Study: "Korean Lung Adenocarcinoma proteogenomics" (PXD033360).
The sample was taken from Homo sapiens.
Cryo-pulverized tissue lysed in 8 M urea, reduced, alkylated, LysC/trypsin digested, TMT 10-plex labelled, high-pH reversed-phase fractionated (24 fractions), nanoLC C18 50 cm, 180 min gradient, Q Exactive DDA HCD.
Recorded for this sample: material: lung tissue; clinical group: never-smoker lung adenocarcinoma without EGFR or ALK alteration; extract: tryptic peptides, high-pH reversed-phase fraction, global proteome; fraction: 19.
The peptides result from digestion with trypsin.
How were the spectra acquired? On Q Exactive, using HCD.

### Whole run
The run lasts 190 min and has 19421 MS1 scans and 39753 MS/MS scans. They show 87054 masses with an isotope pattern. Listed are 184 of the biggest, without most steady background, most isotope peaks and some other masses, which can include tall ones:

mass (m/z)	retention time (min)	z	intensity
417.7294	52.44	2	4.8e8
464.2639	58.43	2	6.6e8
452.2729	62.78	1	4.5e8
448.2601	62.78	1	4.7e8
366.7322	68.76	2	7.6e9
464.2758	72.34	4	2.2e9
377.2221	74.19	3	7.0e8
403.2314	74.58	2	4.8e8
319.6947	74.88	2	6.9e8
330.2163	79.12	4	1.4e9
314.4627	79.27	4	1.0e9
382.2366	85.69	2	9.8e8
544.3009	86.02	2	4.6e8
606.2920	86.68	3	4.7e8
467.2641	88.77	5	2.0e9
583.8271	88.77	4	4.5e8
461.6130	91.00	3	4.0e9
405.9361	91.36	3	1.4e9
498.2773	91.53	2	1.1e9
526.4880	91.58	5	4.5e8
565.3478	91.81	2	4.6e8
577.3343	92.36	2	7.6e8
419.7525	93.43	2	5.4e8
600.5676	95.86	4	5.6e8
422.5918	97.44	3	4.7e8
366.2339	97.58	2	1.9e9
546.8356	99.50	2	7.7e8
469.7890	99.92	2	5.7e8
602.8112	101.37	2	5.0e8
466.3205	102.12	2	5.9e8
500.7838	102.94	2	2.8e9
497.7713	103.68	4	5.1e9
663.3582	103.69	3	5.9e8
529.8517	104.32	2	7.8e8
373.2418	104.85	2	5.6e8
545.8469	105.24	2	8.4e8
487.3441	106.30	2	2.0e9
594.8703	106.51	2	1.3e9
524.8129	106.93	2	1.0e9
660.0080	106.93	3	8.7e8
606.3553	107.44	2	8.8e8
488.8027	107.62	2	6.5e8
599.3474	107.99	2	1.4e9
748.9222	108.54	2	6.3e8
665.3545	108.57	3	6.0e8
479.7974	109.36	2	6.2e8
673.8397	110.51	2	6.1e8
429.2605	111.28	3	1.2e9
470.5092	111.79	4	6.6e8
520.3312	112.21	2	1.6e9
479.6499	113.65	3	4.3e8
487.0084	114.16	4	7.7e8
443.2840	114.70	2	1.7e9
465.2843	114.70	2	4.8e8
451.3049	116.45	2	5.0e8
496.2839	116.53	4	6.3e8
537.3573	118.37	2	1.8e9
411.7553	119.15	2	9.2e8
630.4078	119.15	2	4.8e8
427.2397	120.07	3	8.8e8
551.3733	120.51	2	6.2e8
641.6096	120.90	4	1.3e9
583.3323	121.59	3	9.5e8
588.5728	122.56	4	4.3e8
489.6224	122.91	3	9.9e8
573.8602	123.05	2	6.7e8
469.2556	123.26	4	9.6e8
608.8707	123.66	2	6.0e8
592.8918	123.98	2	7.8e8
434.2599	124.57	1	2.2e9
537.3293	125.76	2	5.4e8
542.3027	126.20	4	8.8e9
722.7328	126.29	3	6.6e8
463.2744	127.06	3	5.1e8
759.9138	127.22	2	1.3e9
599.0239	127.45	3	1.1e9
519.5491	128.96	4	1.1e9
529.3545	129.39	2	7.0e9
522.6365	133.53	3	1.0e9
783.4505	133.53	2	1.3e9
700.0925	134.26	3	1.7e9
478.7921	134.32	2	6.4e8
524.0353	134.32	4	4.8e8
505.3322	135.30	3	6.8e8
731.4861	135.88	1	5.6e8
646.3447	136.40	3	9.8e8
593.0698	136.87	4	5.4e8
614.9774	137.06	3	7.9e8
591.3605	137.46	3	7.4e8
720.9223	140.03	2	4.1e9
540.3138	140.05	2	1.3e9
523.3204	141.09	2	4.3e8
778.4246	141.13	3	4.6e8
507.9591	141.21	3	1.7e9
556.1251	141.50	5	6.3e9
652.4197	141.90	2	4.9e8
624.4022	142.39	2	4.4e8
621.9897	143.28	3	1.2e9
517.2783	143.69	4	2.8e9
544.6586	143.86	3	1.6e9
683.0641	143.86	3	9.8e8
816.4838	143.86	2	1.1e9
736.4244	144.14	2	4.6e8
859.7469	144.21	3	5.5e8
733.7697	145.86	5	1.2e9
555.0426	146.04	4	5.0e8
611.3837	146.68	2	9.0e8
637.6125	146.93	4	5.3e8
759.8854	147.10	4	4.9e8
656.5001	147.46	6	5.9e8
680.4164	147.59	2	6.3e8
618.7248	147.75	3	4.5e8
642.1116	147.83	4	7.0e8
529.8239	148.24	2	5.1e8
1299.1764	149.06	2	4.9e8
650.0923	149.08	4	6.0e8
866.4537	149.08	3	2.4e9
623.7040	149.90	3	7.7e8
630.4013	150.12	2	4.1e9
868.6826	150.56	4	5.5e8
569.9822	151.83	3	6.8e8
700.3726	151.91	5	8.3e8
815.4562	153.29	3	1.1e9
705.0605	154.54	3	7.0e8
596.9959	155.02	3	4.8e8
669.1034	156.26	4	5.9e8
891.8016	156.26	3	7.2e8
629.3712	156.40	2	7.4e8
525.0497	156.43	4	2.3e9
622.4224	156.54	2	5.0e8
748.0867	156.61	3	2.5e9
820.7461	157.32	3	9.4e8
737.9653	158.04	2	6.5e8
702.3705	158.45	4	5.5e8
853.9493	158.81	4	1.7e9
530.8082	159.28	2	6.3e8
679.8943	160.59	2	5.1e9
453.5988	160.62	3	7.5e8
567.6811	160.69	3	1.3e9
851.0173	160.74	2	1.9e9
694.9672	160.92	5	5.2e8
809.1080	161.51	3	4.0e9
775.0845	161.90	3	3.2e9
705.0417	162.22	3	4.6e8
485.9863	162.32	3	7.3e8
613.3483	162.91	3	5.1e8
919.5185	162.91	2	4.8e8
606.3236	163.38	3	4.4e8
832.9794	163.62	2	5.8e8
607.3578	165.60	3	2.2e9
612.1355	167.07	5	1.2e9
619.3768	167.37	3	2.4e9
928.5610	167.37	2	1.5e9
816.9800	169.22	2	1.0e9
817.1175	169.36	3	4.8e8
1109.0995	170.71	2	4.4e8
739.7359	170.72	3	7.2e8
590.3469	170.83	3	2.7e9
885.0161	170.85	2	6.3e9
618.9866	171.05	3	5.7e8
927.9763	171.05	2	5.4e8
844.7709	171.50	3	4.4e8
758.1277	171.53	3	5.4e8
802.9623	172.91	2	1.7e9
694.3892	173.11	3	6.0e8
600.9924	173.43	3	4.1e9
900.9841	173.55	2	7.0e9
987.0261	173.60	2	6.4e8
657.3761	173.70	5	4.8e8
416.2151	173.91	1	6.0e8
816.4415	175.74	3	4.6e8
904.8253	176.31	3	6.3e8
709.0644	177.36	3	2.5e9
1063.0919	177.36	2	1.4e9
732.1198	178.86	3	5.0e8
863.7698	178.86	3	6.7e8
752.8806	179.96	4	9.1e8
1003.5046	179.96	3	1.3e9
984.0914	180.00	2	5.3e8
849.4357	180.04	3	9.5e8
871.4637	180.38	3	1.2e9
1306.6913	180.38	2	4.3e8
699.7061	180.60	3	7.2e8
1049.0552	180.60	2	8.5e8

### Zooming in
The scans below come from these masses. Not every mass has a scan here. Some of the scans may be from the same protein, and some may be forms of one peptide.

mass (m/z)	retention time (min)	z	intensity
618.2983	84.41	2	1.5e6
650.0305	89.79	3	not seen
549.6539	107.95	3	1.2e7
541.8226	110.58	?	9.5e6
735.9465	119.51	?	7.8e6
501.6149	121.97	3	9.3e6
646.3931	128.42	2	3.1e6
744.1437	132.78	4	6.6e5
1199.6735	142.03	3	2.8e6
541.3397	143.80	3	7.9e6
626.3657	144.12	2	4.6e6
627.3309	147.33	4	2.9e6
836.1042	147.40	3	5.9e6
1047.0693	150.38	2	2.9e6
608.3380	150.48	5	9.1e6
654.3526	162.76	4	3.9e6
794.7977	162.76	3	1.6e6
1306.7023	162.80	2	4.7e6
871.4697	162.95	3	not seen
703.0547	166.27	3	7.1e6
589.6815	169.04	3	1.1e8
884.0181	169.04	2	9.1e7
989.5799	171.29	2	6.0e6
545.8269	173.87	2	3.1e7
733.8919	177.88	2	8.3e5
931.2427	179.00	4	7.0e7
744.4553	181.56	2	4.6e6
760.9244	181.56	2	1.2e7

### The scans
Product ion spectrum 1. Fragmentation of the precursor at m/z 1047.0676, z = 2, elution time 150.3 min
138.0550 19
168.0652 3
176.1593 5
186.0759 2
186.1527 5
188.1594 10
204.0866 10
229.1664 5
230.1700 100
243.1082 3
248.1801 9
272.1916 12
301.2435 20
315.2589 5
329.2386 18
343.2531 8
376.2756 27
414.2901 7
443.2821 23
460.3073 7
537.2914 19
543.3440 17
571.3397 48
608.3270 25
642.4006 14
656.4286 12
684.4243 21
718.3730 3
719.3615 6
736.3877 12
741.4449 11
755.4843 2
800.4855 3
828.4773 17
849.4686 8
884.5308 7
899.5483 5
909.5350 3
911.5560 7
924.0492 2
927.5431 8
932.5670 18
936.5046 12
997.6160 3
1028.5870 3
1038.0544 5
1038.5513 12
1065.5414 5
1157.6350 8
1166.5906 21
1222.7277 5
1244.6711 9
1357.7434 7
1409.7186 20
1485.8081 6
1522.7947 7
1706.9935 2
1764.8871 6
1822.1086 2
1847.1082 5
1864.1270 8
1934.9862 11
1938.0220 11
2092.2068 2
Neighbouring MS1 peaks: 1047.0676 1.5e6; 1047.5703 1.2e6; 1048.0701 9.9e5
Ions assigned: no ion series assigned
Candidate sequences: unidentified

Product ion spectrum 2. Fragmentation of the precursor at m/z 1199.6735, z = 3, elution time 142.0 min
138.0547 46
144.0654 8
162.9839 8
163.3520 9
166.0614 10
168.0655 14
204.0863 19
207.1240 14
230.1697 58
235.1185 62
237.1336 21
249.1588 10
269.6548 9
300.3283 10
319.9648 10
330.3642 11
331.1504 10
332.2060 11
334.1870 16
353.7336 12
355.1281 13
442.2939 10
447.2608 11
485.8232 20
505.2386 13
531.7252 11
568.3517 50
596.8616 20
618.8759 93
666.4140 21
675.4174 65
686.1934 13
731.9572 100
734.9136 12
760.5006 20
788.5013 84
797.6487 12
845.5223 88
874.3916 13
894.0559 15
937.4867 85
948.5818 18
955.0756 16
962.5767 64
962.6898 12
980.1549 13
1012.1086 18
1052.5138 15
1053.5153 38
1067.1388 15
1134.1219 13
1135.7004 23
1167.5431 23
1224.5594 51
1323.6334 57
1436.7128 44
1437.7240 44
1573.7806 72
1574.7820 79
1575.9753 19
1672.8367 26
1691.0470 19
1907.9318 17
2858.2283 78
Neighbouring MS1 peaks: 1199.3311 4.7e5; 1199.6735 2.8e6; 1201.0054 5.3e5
Ions assigned:
207.1240 internal PH-CO
230.1697 whole tag
235.1185 internal PH
237.1336 internal HV
334.1870 internal PHV
568.3517 b6²⁺
618.8759 b7²⁺
666.4140 b8-H2O²⁺
675.4174 b8²⁺
731.9572 b9²⁺
760.5006 a3
788.5013 b3
845.5223 b11²⁺
894.0559 b12²⁺
937.4867 y8
962.5767 b13²⁺
1012.1086 b14²⁺
1052.5138 y9
1053.5153 y9 iso1
1135.7004 b6
1167.5431 y10
1224.5594 y11
1323.6334 y12
1436.7128 y13
1437.7240 y13 iso1
1573.7806 y14
1574.7820 y14 iso1
1575.9753 b10
1672.8367 y15
Candidate sequences:
1. (tmt)-SNK(tmt)PIHTIILNPHVHLVGDDAAC(cam)IAYIR selected as M+1 | 0.99
From: Calcium/calmodulin-dependent protein kinase type II subunit delta (CAMK2D, Q13557)

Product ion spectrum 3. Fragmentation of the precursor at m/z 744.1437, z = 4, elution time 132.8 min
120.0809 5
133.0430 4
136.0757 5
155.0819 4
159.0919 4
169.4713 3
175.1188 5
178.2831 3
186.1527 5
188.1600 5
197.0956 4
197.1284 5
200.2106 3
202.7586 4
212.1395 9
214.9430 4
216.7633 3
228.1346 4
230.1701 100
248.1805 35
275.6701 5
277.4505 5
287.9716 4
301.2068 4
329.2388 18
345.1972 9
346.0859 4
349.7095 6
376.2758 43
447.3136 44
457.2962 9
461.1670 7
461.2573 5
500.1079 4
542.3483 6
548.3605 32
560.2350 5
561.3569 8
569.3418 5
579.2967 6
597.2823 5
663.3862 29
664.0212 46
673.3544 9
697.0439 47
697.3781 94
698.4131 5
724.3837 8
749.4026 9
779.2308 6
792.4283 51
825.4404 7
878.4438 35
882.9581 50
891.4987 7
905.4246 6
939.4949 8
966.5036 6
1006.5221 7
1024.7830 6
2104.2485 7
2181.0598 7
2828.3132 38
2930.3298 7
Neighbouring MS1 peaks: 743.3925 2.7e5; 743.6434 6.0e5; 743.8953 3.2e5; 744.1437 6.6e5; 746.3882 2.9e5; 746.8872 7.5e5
Ions assigned:
136.0757 Imm-Y
230.1701 whole tag
329.2388 b1
376.2758 y1
447.3136 y2
457.2962 b2
548.3605 y3
663.3862 y4
749.4026 b4
792.4283 y5
825.4404 b10²⁺
878.4438 b5
882.9581 b11²⁺
891.4987 y6
939.4949 b12²⁺
Candidate sequences:
1. (tmt)-VQYEEVAEK(tmt)DDLM(ox)GVEDTAK(tmt) selected as M+1 | 0.99
From: Vacuolar protein sorting-associated protein 52 homolog (VPS52, Q8N1B4)

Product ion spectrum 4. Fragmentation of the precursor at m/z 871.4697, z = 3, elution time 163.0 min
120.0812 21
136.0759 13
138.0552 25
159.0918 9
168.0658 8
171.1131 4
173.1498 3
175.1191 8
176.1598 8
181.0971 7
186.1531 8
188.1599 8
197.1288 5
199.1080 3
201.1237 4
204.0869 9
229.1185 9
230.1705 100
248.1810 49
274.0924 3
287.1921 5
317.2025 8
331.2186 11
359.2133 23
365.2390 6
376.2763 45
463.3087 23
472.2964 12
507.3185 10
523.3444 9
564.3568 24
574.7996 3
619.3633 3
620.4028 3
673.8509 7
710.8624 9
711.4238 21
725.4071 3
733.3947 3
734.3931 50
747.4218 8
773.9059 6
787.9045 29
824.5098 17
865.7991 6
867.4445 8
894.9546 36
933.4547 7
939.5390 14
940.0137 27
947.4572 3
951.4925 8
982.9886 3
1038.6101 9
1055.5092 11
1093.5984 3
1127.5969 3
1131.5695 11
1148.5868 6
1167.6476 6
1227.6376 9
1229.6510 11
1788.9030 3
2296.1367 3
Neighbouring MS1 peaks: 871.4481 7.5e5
Ions assigned:
120.0812 Imm-F
171.1131 internal PT-CO
181.0971 internal PT-H2O
199.1080 internal PT
201.1237 internal TV
229.1185 internal VE
230.1705 whole tag
331.2186 a1
359.2133 b1
376.2763 y1
463.3087 y2
472.2964 b2
564.3568 y3
574.7996 b8²⁺
619.3633 b3
673.8509 b10²⁺
711.4238 y4
734.3931 b4
787.9045 b12²⁺
824.5098 y5
865.7991 p-NH3³⁺
894.9546 b14²⁺
939.5390 y6
940.0137 y15²⁺
951.4925 b15²⁺
1038.6101 y7
1127.5969 y18²⁺
1131.5695 b8-NH3
1148.5868 b8
1167.6476 y8
1227.6376 b9-H2O
1788.9030 b14
Candidate sequences:
1. (tmt)-EIFDSRGNPTVEVDLFTSK(tmt) | 0.99
From: Alpha-enolase (ENO1, P06733)

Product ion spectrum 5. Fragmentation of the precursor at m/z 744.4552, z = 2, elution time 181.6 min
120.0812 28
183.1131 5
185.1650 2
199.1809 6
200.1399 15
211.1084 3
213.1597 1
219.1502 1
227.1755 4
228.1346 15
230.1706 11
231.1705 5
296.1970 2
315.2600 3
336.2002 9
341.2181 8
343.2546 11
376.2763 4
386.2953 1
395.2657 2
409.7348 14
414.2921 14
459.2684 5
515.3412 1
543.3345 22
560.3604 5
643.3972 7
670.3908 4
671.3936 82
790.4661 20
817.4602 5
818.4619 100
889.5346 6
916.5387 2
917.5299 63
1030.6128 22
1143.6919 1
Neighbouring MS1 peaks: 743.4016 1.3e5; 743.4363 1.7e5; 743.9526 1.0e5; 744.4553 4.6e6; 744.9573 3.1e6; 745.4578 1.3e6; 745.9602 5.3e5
Ions assigned:
120.0812 Imm-F
199.1809 internal LL-CO
200.1399 internal LN-CO
213.1597 y2-H2O
227.1755 internal LL
228.1346 internal LN
230.1706 whole tag
231.1705 y2
315.2600 a1
341.2181 internal LLN
343.2546 b1
386.2953 a2
414.2921 b2
515.3412 a3
543.3345 b3
643.3972 a4
671.3936 b4
790.4661 a5
818.4619 b5
889.5346 a6
917.5299 b6
1030.6128 b7
1143.6919 b8
Candidate sequences:
1. (tmt)-LAEQFVLLNLV | 0.99
From: Anterior gradient protein 2 homolog (AGR2, O95994)

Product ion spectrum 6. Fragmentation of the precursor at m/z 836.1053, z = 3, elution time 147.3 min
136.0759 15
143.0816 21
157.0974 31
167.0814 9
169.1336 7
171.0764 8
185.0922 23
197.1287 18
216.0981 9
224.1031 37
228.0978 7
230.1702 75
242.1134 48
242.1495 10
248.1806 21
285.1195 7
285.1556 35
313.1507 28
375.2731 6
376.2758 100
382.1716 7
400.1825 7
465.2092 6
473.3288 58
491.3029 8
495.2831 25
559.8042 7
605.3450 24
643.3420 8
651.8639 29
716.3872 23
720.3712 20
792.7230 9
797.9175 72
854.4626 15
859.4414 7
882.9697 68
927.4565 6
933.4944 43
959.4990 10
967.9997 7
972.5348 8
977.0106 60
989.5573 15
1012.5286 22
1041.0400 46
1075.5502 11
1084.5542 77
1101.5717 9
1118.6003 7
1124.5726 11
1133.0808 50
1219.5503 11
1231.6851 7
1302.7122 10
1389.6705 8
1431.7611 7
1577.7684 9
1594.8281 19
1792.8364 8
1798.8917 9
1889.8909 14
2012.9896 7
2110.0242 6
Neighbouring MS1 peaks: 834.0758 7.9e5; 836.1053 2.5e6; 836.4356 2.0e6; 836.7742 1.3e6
Ions assigned:
136.0759 Imm-Y
143.0816 b2
157.0974 internal PS-CO
167.0814 internal PS-H2O
169.1336 internal VP-CO
185.0922 internal PS
197.1287 internal VP
216.0981 internal SGA
224.1031 internal PSG-H2O
230.1702 whole tag
242.1134 internal PSG
242.1495 b3
313.1507 internal PSGA
376.2758 y1
400.1825 internal PSGAS
491.3029 y2
495.2831 y6²⁺
559.8042 y7²⁺
605.3450 y3
651.8639 y9²⁺
716.3872 y10²⁺
720.3712 y4
797.9175 y11²⁺
854.4626 y12²⁺
859.4414 y5-NH3
882.9697 y13²⁺
933.4944 y14²⁺
967.9997 y15-H2O²⁺
972.5348 y6-NH3
977.0106 y15²⁺
989.5573 y6
1012.5286 y16²⁺
1041.0400 y17²⁺
1075.5502 b12
1084.5542 y18²⁺
1101.5717 y7-NH3
1118.6003 y7
1124.5726 y19-NH3²⁺
1133.0808 y19²⁺
1231.6851 y8
1302.7122 y9
1431.7611 y10
1594.8281 y11
Candidate sequences:
1. AAVPSGASTGIYEALELRDNDK(tmt) | 0.99
From: Alpha-enolase (ENO1, P06733)

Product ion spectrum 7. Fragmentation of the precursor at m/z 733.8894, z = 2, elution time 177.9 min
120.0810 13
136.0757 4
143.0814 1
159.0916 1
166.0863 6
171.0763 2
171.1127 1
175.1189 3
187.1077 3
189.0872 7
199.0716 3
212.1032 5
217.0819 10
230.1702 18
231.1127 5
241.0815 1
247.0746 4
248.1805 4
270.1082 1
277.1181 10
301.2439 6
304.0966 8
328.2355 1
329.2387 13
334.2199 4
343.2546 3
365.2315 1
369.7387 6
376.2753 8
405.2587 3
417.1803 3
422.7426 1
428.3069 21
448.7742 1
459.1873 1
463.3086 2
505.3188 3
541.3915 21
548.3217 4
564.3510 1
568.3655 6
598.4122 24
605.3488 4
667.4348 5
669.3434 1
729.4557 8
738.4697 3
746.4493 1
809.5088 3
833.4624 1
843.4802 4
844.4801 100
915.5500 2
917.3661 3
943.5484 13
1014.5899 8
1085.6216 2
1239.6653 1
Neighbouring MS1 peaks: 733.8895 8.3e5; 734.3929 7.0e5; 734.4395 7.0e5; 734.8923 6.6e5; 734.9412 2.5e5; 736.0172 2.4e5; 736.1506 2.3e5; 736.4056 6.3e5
Ions assigned:
120.0810 Imm-F
143.0814 internal AA
166.0863 y1
171.1127 internal IG
189.0872 internal SE-CO
199.0716 internal SE-H2O
217.0819 internal SE
230.1702 whole tag
247.0746 internal MD
277.1181 y2-H2O
301.2439 a1
304.0966 internal GMD
329.2387 b1
417.1803 internal IGMD
428.3069 b2
541.3915 b3
598.4122 b4
729.4557 b5
844.4801 b6
915.5500 a7
943.5484 b7
1014.5899 b8
1085.6216 b9
Candidate sequences:
1. (tmt)-VVIGMDVAASEF | 0.99
From: Alpha-enolase (ENO1, P06733) (or a close relative)

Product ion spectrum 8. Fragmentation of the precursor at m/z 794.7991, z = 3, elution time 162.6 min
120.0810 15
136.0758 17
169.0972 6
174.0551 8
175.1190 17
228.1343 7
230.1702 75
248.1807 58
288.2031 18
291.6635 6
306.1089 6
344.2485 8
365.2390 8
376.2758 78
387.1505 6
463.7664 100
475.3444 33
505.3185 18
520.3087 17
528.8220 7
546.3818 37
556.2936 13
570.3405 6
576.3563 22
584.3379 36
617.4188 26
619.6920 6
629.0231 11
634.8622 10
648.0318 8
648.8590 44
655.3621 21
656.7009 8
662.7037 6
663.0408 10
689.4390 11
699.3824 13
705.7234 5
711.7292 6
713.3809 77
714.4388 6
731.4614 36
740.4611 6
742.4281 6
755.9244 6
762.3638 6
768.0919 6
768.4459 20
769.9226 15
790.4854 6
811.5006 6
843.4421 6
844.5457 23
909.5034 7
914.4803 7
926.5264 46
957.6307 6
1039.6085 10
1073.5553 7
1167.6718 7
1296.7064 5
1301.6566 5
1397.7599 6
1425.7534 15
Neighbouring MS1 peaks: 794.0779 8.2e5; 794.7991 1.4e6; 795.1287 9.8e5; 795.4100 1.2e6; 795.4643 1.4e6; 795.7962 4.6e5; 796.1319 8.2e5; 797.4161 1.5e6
Ions assigned:
228.1343 internal LN
230.1702 whole tag
376.2758 y1
387.1505 internal QEE
463.7664 b7²⁺
475.3444 y2
520.3087 b8²⁺
546.3818 y3
584.3379 b9²⁺
617.4188 y4
648.8590 b10²⁺
713.3809 b11²⁺
714.4388 y5-NH3
731.4614 y5
740.4611 b5
769.9226 b12²⁺
811.5006 b6
844.5457 y6
909.5034 b7-NH3
926.5264 b7
957.6307 y7
1039.6085 b8
1167.6718 b9
1296.7064 b10
1397.7599 a11
1425.7534 b11
Candidate sequences:
1. (tmt)-RASPVADIQEEILNAAVK(tmt) | 0.99
From: Leukocyte immunoglobulin-like receptor subfamily B member 5 (LILRB5, O75023)

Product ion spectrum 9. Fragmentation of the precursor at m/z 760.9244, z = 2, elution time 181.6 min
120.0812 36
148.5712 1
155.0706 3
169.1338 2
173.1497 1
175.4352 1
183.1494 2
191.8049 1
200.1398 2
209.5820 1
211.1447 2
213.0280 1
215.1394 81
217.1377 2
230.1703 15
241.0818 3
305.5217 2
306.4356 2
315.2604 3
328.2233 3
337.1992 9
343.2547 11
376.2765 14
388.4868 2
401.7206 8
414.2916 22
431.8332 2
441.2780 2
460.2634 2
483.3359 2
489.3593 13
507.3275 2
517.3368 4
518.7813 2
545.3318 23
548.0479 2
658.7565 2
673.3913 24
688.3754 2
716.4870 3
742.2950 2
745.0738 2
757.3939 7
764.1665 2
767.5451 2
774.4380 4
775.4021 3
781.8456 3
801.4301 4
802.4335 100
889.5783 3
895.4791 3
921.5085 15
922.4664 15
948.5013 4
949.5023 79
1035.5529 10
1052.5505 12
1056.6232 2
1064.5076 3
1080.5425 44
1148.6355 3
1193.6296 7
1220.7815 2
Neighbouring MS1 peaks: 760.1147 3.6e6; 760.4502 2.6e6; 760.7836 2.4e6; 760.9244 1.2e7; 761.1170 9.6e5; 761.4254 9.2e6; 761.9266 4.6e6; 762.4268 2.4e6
Ions assigned:
120.0812 Imm-F
183.1494 internal LP-CO
211.1447 internal LP
215.1394 y2
230.1703 whole tag
315.2604 a1
328.2233 y3
343.2547 b1
414.2916 b2
517.3368 a3
545.3318 b3
673.3913 b4
774.4380 a5
802.4335 b5
921.5085 a6
949.5023 b6
1052.5505 a7
1080.5425 b7
1193.6296 b8
Candidate sequences:
1. (tmt)-LAMQEFMILPV | 0.99
From: Alpha-enolase (ENO1, P06733) (or a close relative)

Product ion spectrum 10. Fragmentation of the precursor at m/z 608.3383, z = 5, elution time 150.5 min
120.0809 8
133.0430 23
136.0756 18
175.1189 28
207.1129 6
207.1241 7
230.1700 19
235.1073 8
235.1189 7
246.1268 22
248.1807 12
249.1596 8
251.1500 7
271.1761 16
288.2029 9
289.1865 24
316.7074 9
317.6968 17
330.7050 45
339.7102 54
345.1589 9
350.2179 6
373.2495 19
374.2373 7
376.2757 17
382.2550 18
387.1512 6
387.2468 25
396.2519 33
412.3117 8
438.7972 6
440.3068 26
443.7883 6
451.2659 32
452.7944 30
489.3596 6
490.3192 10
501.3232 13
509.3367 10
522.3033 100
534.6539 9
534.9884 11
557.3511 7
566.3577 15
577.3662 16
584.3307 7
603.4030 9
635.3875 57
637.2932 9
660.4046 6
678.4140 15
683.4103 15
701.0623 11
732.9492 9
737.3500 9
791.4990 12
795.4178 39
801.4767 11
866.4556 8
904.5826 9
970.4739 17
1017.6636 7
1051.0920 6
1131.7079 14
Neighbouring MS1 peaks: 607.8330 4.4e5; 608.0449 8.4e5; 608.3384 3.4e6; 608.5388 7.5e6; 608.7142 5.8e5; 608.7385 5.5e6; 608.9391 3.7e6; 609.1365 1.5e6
Ions assigned:
133.0430 Imm-C(cam)
136.0756 Imm-Y
175.1189 y1
207.1129 internal AY-CO
207.1241 internal PH-CO
230.1700 whole tag
235.1073 internal AY
235.1189 internal PH
251.1500 internal IH
271.1761 y2-NH3
288.2029 y2
289.1865 b3²⁺
330.7050 b4-H2O²⁺
339.7102 b4²⁺
345.1589 internal AC(cam)I
350.2179 internal VHL
387.1512 internal VGDD
387.2468 b5-H2O²⁺
396.2519 b5²⁺
412.3117 a2
440.3068 b2
443.7883 b6-H2O²⁺
451.2659 y3
452.7944 b6²⁺
509.3367 b7²⁺
522.3033 y4
534.6539 b12³⁺
534.9884 b12³⁺ iso1
557.3511 b8-H2O²⁺
566.3577 b8²⁺
577.3662 b3
584.3307 internal PHVHL
635.3875 y5
660.4046 b4-H2O
678.4140 b4
683.4103 b10²⁺
701.0623 b17³⁺
732.9492 b11²⁺
791.4990 b5
795.4178 y6
801.4767 b12²⁺
866.4556 y7
904.5826 b6
1017.6636 b7
1051.0920 b17²⁺
1131.7079 b8
Candidate sequences:
1. (tmt)-PIHTIILNPHVHLVGDDAAC(cam)IAYIR | 0.99
From: Calcium/calmodulin-dependent protein kinase type II subunit delta (CAMK2D, Q13557)

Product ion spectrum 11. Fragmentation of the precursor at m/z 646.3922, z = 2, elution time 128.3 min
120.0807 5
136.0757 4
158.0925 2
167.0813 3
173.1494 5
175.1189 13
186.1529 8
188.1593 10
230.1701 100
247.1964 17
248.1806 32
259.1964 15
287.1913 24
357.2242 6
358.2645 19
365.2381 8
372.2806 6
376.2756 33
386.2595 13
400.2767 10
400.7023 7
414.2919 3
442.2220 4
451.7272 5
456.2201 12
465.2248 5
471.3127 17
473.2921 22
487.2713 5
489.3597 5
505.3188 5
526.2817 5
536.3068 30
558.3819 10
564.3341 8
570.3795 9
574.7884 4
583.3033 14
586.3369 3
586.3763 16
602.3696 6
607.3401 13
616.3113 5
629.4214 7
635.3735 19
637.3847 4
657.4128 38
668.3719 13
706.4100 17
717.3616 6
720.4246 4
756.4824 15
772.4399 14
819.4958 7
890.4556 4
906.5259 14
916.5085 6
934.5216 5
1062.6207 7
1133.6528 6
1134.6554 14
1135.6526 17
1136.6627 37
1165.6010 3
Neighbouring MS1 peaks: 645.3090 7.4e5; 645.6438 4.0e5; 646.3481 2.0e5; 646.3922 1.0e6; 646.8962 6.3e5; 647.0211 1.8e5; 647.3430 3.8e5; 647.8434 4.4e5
Ions assigned:
230.1701 whole tag
259.1964 a1
287.1913 b1
358.2645 a2
376.2756 y1
386.2595 b2
473.2921 b3
536.3068 y2
558.3819 a4
586.3763 b4
629.4214 a5
635.3735 y3
637.3847 p-H2O²⁺
657.4128 b5
706.4100 y4
756.4824 b6
819.4958 y5
906.5259 y6
916.5085 b7
Candidate sequences:
1. (tmt)-GVSLAVC(cam)K(tmt) | 0.99
From: Alpha-enolase (ENO1, P06733) (or a close relative)

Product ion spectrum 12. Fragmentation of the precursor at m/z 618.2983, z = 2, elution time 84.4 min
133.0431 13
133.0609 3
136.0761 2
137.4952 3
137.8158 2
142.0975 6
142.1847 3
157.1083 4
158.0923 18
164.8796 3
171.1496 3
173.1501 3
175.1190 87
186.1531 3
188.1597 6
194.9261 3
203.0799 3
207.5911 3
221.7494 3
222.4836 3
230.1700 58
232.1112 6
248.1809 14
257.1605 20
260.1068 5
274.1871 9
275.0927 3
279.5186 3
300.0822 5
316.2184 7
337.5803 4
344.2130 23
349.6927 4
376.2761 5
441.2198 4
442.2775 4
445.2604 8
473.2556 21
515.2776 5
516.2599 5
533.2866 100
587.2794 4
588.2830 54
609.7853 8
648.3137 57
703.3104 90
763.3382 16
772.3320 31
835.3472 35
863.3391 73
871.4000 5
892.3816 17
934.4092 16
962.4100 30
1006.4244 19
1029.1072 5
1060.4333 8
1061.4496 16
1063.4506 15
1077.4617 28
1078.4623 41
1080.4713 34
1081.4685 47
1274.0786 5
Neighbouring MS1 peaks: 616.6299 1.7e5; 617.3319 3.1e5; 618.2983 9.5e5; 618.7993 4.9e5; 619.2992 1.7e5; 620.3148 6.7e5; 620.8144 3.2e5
Ions assigned:
133.0431 Imm-C(cam)
157.1083 y1-H2O
158.0923 y1-NH3
175.1190 y1
230.1700 whole tag
232.1112 internal C(cam)V-CO
257.1605 y2-NH3
260.1068 internal C(cam)V
274.1871 y2
316.2184 a1
344.2130 b1
445.2604 a2
473.2556 b2
515.2776 y4-H2O
516.2599 y4-NH3
533.2866 y4
588.2830 b3
609.7853 p-NH3²⁺
648.3137 y5
703.3104 b4
763.3382 y6
835.3472 a5
863.3391 b5
892.3816 y7
934.4092 a6
962.4100 b6
Candidate sequences:
1. (tmt)-NEDDC(cam)VVR | 0.99
From: Integrin beta-3 (ITGB3, P05106)

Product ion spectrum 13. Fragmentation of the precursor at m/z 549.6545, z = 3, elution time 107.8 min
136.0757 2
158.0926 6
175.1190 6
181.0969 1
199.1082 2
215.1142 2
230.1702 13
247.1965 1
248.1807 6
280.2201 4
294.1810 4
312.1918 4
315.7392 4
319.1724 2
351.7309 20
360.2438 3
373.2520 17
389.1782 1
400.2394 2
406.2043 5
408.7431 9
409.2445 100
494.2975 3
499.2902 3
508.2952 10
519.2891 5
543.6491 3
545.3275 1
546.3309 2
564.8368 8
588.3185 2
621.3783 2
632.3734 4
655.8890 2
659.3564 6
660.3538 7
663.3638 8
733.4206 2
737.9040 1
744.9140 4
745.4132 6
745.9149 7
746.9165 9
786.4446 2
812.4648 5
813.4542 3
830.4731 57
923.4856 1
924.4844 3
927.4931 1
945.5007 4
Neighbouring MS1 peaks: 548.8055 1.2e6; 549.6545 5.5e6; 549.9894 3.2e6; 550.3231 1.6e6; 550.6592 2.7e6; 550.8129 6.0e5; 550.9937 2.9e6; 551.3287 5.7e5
Ions assigned:
158.0926 y1-NH3
175.1190 y1
181.0969 internal PT-H2O
199.1082 internal PT
215.1142 y2-NH3
230.1702 whole tag
294.1810 internal PTL-H2O
312.1918 internal PTL
319.1724 y3
351.7309 b2²⁺
389.1782 y4-NH3
400.2394 b3-H2O²⁺
406.2043 y4
409.2445 b3²⁺
499.2902 b5-H2O²⁺
508.2952 b5²⁺
519.2891 y5
543.6491 p-H2O³⁺
564.8368 b6²⁺
621.3783 b7²⁺
632.3734 y6
655.8890 b8-H2O²⁺
733.4206 y7
812.4648 y8-H2O
813.4542 y8-NH3
830.4731 y8
927.4931 y9-H2O
945.5007 y9
Candidate sequences:
1. (tmt)-K(tmt)DDPTLLSSGR | 0.99
From: Protein-L-isoaspartate(D-aspartate) O-methyltransferase (PCMT1, P22061)

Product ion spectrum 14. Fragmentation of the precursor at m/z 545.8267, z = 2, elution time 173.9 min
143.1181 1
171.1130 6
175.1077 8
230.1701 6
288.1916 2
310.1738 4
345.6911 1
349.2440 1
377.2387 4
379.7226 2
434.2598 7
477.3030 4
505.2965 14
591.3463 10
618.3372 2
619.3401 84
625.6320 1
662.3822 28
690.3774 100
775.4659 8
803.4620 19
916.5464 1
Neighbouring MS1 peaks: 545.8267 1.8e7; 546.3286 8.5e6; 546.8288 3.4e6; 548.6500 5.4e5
Ions assigned:
143.1181 internal LG-CO
171.1130 internal LG
175.1077 y2
230.1701 whole tag
288.1916 y3
349.2440 a1
377.2387 b1
434.2598 b2
477.3030 a3
505.2965 b3
591.3463 a4
619.3401 b4
662.3822 a5
690.3774 b5
775.4659 a6
803.4620 b6
916.5464 b7
Candidate sequences:
1. (tmt)-FGANAILGV | 0.99
From: Alpha-enolase (ENO1, P06733) (or a close relative)

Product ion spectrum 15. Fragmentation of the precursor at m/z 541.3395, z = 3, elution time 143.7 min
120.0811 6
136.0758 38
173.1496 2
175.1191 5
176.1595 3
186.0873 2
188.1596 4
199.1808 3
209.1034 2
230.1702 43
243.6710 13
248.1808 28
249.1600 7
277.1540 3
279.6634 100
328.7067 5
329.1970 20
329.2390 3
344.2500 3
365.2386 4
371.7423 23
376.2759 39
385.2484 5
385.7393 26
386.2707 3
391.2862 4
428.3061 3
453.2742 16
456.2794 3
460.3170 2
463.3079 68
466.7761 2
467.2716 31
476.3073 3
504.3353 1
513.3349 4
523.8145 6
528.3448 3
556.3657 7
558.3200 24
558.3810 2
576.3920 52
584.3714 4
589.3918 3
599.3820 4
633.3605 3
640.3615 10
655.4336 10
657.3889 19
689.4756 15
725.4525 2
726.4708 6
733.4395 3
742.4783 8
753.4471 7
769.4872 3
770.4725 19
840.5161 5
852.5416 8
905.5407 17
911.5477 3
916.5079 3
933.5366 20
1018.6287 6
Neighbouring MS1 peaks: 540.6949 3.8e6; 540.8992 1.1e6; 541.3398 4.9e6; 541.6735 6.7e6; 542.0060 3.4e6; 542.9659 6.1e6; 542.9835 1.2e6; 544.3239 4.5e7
Ions assigned:
136.0758 Imm-Y
230.1702 whole tag
249.1600 internal IY-CO
277.1540 internal IY
279.6634 b3²⁺
329.1970 b4²⁺
376.2759 y1
385.7393 b5²⁺
386.2707 b1
463.3079 y2
467.2716 b6²⁺
523.8145 b7²⁺
558.3200 b3
558.3810 y3-H2O
576.3920 y3
640.3615 b4-NH3
657.3889 b4
689.4756 y4
742.4783 a5
753.4471 b5-NH3
770.4725 b5
852.5416 y5
905.5407 a6
916.5079 b6-NH3
933.5366 b6
Candidate sequences:
1. (tmt)-RGDVIYILSK(tmt) | 0.99
From: Src kinase-associated phosphoprotein 2 (SKAP2, O75563)

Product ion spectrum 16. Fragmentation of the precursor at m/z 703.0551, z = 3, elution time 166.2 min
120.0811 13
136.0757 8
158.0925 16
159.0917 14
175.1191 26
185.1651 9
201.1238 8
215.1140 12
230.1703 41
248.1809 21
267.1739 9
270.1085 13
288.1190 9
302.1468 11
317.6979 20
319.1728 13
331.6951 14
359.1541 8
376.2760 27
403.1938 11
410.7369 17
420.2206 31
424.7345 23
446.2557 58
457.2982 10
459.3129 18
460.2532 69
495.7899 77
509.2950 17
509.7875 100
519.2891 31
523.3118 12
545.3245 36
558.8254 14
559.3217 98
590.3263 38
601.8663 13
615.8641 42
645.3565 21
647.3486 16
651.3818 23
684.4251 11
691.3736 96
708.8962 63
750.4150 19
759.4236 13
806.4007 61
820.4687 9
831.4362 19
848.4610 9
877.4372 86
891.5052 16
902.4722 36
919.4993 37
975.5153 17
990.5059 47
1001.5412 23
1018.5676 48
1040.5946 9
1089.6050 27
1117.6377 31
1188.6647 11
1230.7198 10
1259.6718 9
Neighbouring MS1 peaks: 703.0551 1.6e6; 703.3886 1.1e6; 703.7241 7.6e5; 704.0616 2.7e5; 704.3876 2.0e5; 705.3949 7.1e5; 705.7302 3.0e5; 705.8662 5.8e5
Ions assigned:
120.0811 Imm-F
158.0925 y1-NH3
159.0917 Imm-W
175.1191 y1
201.1238 internal VT
215.1140 y2-NH3
230.1703 whole tag
267.1739 b2²⁺
270.1085 internal ADT-H2O
288.1190 internal ADT
302.1468 y3-NH3
319.1728 y3
331.6951 b3²⁺
359.1541 internal ADTA
403.1938 y4-NH3
420.2206 y4
424.7345 b4²⁺
460.2532 b5²⁺
509.7875 b6²⁺
519.2891 y5
559.3217 b7²⁺
590.3263 y6
615.8641 b8²⁺
645.3565 b3-NH3
651.3818 b9²⁺
691.3736 y7
708.8962 b10²⁺
750.4150 b11-H2O²⁺
759.4236 b11²⁺
806.4007 y8
820.4687 a4
831.4362 b4-NH3
848.4610 b4
877.4372 y9
891.5052 a5
902.4722 b5-NH3
919.4993 b5
1001.5412 b6-NH3
1018.5676 b6
1117.6377 b7
1188.6647 y12
1230.7198 b8
Candidate sequences:
1. (tmt)-FREWAVVLADTAVTSGR | 0.99
From: SPRY domain-containing protein 4 (SPRYD4, Q8WW59)

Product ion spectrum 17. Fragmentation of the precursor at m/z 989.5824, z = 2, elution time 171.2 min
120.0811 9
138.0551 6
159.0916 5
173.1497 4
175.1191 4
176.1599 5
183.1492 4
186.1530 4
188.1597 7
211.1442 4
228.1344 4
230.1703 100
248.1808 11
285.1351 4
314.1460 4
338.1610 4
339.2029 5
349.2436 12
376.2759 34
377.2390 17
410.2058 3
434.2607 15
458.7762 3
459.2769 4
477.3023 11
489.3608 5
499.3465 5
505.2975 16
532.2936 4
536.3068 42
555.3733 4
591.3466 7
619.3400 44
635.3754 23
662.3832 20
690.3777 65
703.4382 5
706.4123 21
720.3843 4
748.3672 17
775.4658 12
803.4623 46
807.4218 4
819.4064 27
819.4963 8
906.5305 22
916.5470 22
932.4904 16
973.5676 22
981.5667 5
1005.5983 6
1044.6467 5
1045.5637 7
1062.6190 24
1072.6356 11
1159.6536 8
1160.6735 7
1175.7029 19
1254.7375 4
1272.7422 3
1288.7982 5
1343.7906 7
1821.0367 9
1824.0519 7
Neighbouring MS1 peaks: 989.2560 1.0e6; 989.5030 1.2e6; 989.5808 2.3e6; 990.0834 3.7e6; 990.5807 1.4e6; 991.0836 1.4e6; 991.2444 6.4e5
Against scan 11, this peptide measures about 686.38 Da heavier. The peaks in common include that scan's y1, y2, y3, y4, y5 and y6. Shifted by that mass: scan 11's b1 to 973.5676 (b8 here), b2 to 1072.6356 (b9 here), b4 to 1272.7422 (b11 here), b5 to 1343.7906 (b12 here).
Ions assigned:
120.0811 Imm-F
230.1703 whole tag
314.1460 internal GANA
349.2436 a1
376.2759 y1
377.2390 b1
434.2607 b2
477.3023 a3
505.2975 b3
536.3068 y2
591.3466 a4
619.3400 b4
635.3754 y3
662.3832 a5
690.3777 b5
706.4123 y4
775.4658 a6
803.4623 b6
819.4963 y5
906.5305 y6
916.5470 b7
973.5676 b8
1005.5983 y7
1044.6467 a9
1062.6190 y8
1072.6356 b9
1175.7029 y9
1254.7375 b11-H2O
1272.7422 b11
1288.7982 y10
1343.7906 b12
Candidate sequences:
1. (tmt)-FGANAILGVSLAVC(cam)K(tmt) | 0.99
From: Alpha-enolase (ENO1, P06733) (or a close relative)

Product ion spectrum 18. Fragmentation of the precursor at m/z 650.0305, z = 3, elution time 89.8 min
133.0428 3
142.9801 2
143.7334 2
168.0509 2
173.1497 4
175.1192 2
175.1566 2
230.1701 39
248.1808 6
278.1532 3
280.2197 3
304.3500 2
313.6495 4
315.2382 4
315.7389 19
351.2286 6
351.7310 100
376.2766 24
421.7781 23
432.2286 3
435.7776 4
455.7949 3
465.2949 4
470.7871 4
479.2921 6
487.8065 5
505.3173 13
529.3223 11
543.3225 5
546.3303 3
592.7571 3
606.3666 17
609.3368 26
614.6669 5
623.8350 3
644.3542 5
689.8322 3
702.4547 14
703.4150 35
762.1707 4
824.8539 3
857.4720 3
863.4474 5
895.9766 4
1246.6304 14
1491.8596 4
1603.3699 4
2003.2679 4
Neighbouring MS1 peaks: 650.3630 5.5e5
Ions assigned:
133.0428 Imm-C(cam)
230.1701 whole tag
351.7310 b2²⁺
376.2766 y1
432.2286 y5²⁺
435.7776 b4²⁺
479.2921 b5²⁺
505.3173 y2
543.3225 b6²⁺
606.3666 y3
644.3542 p-NH3³⁺
702.4547 b2
703.4150 y4
863.4474 y5
1246.6304 y9
Candidate sequences:
1. (tmt)-K(tmt)DPASQC(cam)PTEK(tmt) | 0.99
From: Transcription regulator protein BACH1 (BACH1, O14867)

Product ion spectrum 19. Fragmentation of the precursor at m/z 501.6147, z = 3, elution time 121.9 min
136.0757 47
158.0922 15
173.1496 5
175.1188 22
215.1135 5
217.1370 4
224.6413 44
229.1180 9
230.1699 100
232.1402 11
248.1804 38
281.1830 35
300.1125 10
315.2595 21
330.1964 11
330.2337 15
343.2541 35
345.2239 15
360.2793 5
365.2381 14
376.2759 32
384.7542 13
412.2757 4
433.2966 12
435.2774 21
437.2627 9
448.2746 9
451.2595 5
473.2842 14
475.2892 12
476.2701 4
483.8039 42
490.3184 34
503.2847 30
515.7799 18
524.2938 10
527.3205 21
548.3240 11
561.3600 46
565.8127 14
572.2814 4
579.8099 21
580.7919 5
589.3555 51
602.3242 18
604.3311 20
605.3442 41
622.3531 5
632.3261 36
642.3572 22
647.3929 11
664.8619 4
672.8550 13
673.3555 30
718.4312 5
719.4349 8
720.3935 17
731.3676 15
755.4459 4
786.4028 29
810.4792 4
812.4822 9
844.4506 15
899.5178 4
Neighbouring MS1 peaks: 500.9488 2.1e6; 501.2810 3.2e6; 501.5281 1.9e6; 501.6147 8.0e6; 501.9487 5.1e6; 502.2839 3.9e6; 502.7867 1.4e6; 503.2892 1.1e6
Ions assigned:
158.0922 y1-NH3
175.1188 y1
215.1135 y2-NH3
230.1699 whole tag
232.1402 y2
315.2595 a1
330.1964 b3²⁺
343.2541 b1
345.2239 y3
451.2595 b5²⁺
473.2842 y4
475.2892 a2
503.2847 b2
515.7799 b6²⁺
572.2814 y9-NH3²⁺
579.8099 b7²⁺
580.7919 y9²⁺
602.3242 y5
642.3572 b3-NH3
664.8619 b9²⁺
731.3676 y6
755.4459 b4-NH3
844.4506 y7
Candidate sequences:
1. (tmt)-IC(cam)RLEEQLGR | 0.99
From: Coronin-1B (CORO1B, Q9BR76)

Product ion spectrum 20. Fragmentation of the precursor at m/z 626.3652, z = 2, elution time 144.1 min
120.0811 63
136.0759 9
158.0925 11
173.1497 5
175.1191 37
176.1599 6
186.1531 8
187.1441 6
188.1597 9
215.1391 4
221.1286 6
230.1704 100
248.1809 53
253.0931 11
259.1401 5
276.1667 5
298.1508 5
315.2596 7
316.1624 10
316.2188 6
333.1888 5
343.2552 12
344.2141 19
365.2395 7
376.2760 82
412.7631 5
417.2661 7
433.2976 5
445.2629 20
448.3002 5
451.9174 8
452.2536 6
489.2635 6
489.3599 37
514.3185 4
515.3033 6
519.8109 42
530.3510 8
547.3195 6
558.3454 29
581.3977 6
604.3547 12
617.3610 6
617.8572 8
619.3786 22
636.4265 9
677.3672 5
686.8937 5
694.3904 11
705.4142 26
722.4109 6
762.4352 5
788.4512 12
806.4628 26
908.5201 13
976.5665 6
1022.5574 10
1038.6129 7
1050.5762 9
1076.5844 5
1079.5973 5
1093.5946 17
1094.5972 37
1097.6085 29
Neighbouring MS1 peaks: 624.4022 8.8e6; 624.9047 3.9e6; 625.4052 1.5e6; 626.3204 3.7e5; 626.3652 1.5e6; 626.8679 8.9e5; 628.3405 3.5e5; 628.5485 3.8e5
Ions assigned:
120.0811 Imm-F
158.0925 y1-NH3
175.1191 y1
230.1704 whole tag
259.1401 y2-NH3
276.1667 y2
316.1624 y3-NH3
316.2188 a1
333.1888 y3
344.2141 b1
417.2661 a2
445.2629 b2
530.3510 a3
547.3195 y5
558.3454 b3
617.3610 p-H2O²⁺
617.8572 p-NH3²⁺
677.3672 y6-NH3
694.3904 y6
705.4142 b4
788.4512 b5-H2O
806.4628 b5
908.5201 y8
976.5665 b7
Candidate sequences:
1. (tmt)-NTIFTLGTR | 0.99
From: Vacuolar protein sorting-associated protein 52 homolog (VPS52, Q8N1B4)

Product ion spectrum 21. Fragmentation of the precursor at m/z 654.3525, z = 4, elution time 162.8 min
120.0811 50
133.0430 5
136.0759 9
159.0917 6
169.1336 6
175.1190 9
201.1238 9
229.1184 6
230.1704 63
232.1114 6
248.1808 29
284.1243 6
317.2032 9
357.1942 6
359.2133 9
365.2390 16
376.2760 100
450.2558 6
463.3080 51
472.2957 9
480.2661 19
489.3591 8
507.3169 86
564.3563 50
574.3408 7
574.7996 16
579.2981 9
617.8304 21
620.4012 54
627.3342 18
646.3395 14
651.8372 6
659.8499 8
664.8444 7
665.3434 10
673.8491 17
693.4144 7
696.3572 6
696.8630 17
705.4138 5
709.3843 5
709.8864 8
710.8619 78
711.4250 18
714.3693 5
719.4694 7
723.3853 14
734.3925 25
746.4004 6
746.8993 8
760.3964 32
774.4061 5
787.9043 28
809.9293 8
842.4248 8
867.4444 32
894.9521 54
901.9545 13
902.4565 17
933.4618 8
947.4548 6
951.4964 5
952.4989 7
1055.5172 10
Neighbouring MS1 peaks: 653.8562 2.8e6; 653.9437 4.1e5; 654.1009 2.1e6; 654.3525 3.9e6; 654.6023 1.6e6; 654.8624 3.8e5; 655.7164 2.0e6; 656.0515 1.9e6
Ions assigned:
120.0811 Imm-F
201.1238 internal TV
229.1184 internal VE
230.1704 whole tag
359.2133 b1
376.2760 y1
463.3080 y2
472.2957 b2
480.2661 b6-H2O²⁺
564.3563 y3
574.7996 b8²⁺
664.8444 b10-H2O²⁺
665.3434 b10-H2O²⁺ iso1
673.8491 b10²⁺
693.4144 y4-H2O
711.4250 y4
714.3693 y17³⁺
723.3853 b11²⁺
734.3925 b4
787.9043 b12²⁺
809.9293 y13-NH3²⁺
894.9521 b14²⁺
951.4964 b15²⁺
Candidate sequences:
1. (tmt)-EIFDSRGNPTVEVDLFTSK(tmt) selected as M+2 | 0.90
From: Alpha-enolase (ENO1, P06733)

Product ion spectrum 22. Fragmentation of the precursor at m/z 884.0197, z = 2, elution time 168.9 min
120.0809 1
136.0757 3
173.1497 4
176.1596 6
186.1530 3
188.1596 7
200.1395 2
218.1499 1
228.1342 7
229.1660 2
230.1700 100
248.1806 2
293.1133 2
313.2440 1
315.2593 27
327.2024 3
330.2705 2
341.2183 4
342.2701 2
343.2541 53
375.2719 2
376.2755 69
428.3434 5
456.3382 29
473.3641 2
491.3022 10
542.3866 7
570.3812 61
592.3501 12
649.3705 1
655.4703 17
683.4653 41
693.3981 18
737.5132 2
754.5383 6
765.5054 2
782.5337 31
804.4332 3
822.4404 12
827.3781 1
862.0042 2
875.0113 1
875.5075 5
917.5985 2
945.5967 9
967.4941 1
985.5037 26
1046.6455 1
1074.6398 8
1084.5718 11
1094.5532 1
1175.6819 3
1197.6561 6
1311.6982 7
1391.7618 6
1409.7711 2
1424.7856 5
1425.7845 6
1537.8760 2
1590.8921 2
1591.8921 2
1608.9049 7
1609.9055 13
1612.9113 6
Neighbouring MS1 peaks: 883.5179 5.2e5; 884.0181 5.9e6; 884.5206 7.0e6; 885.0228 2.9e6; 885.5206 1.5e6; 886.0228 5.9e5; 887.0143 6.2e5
Ions assigned:
136.0757 Imm-Y
200.1395 internal LN-CO
228.1342 internal LN
230.1700 whole tag
293.1133 internal YE
315.2593 a1
327.2024 internal NLV
341.2183 internal LNL
343.2541 b1
376.2755 y1
428.3434 a2
456.3382 b2
491.3022 y2
542.3866 a3
570.3812 b3
592.3501 y3
655.4703 a4
683.4653 b4
693.3981 y4
754.5383 a5
765.5054 b5-NH3
782.5337 b5
804.4332 y5-H2O
822.4404 y5
875.0113 p-H2O²⁺
875.5075 p-NH3²⁺
917.5985 a6
945.5967 b6
967.4941 y6-H2O
985.5037 y6
1046.6455 a7
1074.6398 b7
1084.5718 y7
1175.6819 b8
1197.6561 y8
1311.6982 y9
1391.7618 b10
1424.7856 y10
1425.7845 y10 iso1
Candidate sequences:
1. (tmt)-LLNLVYETTDK(tmt) | 0.99
From: Anterior gradient protein 2 homolog (AGR2, O95994)

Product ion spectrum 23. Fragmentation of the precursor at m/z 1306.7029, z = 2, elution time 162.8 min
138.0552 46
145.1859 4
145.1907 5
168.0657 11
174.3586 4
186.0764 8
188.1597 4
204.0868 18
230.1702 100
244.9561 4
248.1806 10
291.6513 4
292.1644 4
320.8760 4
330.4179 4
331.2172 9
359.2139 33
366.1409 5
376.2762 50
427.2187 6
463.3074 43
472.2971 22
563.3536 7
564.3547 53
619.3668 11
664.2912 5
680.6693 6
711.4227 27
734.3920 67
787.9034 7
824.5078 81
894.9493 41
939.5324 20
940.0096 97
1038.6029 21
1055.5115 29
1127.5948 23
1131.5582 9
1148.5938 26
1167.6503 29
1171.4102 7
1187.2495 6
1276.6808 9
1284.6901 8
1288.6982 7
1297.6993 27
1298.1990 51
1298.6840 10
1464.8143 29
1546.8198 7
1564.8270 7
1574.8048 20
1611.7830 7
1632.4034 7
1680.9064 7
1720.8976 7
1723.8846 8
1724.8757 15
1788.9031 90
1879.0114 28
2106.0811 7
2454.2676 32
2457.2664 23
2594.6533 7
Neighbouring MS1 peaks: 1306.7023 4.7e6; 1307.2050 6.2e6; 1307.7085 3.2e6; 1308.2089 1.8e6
The same neutral mass as scan 4, at another charge and at about the same time. Recurring here: scan 4's y3, y4, y5, y6, y7, y8, y15²⁺ and y18²⁺.
Ions assigned:
230.1702 whole tag
331.2172 a1
359.2139 b1
376.2762 y1
427.2187 internal PTVE
463.3074 y2
472.2971 b2
564.3547 y3
619.3668 b3
711.4227 y4
734.3920 b4
787.9034 b12²⁺
824.5078 y5
894.9493 b14²⁺
939.5324 y6
940.0096 y15²⁺
1038.6029 y7
1127.5948 y18²⁺
1131.5582 b8-NH3
1148.5938 b8
1167.6503 y8
1297.6993 p-H2O²⁺
1298.1990 p-NH3²⁺
1464.8143 y11
1574.8048 b12
1788.9031 b14
1879.0114 y15
Candidate sequences:
1. (tmt)-EIFDSRGNPTVEVDLFTSK(tmt) | 0.99
From: Alpha-enolase (ENO1, P06733)

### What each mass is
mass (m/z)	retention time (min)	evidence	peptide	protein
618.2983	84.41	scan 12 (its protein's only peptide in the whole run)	(tmt)-NEDDC(cam)VVR	ITGB3 (rests on one peptide)
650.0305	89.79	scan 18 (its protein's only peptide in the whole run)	(tmt)-K(tmt)DPASQC(cam)PTEK(tmt)	BACH1 (rests on one peptide)
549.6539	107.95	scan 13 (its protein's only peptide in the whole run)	(tmt)-K(tmt)DDPTLLSSGR	PCMT1 (rests on one peptide)
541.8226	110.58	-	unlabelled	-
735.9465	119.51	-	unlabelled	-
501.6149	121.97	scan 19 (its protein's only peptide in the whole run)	(tmt)-IC(cam)RLEEQLGR	CORO1B (rests on one peptide)
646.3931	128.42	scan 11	(tmt)-GVSLAVC(cam)K(tmt)	ENO1 (or a close relative)
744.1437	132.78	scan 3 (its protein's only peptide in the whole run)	(tmt)-VQYEEVAEK(tmt)DDLM(ox)GVEDTAK(tmt) selected as M+1	VPS52 (rests on one peptide)
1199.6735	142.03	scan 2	(tmt)-SNK(tmt)PIHTIILNPHVHLVGDDAAC(cam)IAYIR selected as M+1	CAMK2D
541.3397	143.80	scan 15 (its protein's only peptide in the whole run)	(tmt)-RGDVIYILSK(tmt)	SKAP2 (rests on one peptide)
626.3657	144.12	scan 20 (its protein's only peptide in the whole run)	(tmt)-NTIFTLGTR	VPS52 (rests on one peptide)
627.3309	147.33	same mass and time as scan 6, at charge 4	AAVPSGASTGIYEALELRDNDK(tmt)	ENO1
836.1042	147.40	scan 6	AAVPSGASTGIYEALELRDNDK(tmt)	ENO1
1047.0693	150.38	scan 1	unlabelled	-
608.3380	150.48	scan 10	(tmt)-PIHTIILNPHVHLVGDDAAC(cam)IAYIR	CAMK2D
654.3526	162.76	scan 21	(tmt)-EIFDSRGNPTVEVDLFTSK(tmt) selected as M+2	ENO1
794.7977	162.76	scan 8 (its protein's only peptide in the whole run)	(tmt)-RASPVADIQEEILNAAVK(tmt)	LILRB5 (rests on one peptide)
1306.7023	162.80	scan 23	(tmt)-EIFDSRGNPTVEVDLFTSK(tmt)	ENO1
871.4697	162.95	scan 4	(tmt)-EIFDSRGNPTVEVDLFTSK(tmt)	ENO1
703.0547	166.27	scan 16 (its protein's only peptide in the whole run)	(tmt)-FREWAVVLADTAVTSGR	SPRYD4 (rests on one peptide)
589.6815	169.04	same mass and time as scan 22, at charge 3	(tmt)-LLNLVYETTDK(tmt)	AGR2
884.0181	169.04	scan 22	(tmt)-LLNLVYETTDK(tmt)	AGR2
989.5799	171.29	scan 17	(tmt)-FGANAILGVSLAVC(cam)K(tmt)	ENO1 (or a close relative)
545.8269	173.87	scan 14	(tmt)-FGANAILGV	ENO1 (or a close relative)
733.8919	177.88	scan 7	(tmt)-VVIGMDVAASEF	ENO1 (or a close relative)
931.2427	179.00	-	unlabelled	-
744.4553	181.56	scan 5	(tmt)-LAEQFVLLNLV	AGR2
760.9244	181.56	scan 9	(tmt)-LAMQEFMILPV	ENO1 (or a close relative)

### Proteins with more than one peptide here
- Scans 2 and 10: 2 peptides of Calcium/calmodulin-dependent protein kinase type II subunit delta (CAMK2D, Q13557). These scans cover residues 406-433 of its 499 residues.
- Scans 3 and 20: 2 peptides of Vacuolar protein sorting-associated protein 52 homolog (VPS52, Q8N1B4). These scans cover residues 310-329 and 342-350 of its 723 residues.
- Scans 4, 6, 7, 9, 11, 14, 17, 21 and 23: 7 peptides of Alpha-enolase (ENO1, P06733). These scans cover residues 10-28, 33-54, 106-120, 163-173 and 240-251 of its 434 residues. 5 of the peptides could also come from a close relative.
- Scans 5 and 22: 2 peptides of Anterior gradient protein 2 homolog (AGR2, O95994). These scans cover residues 100-116 of its 175 residues.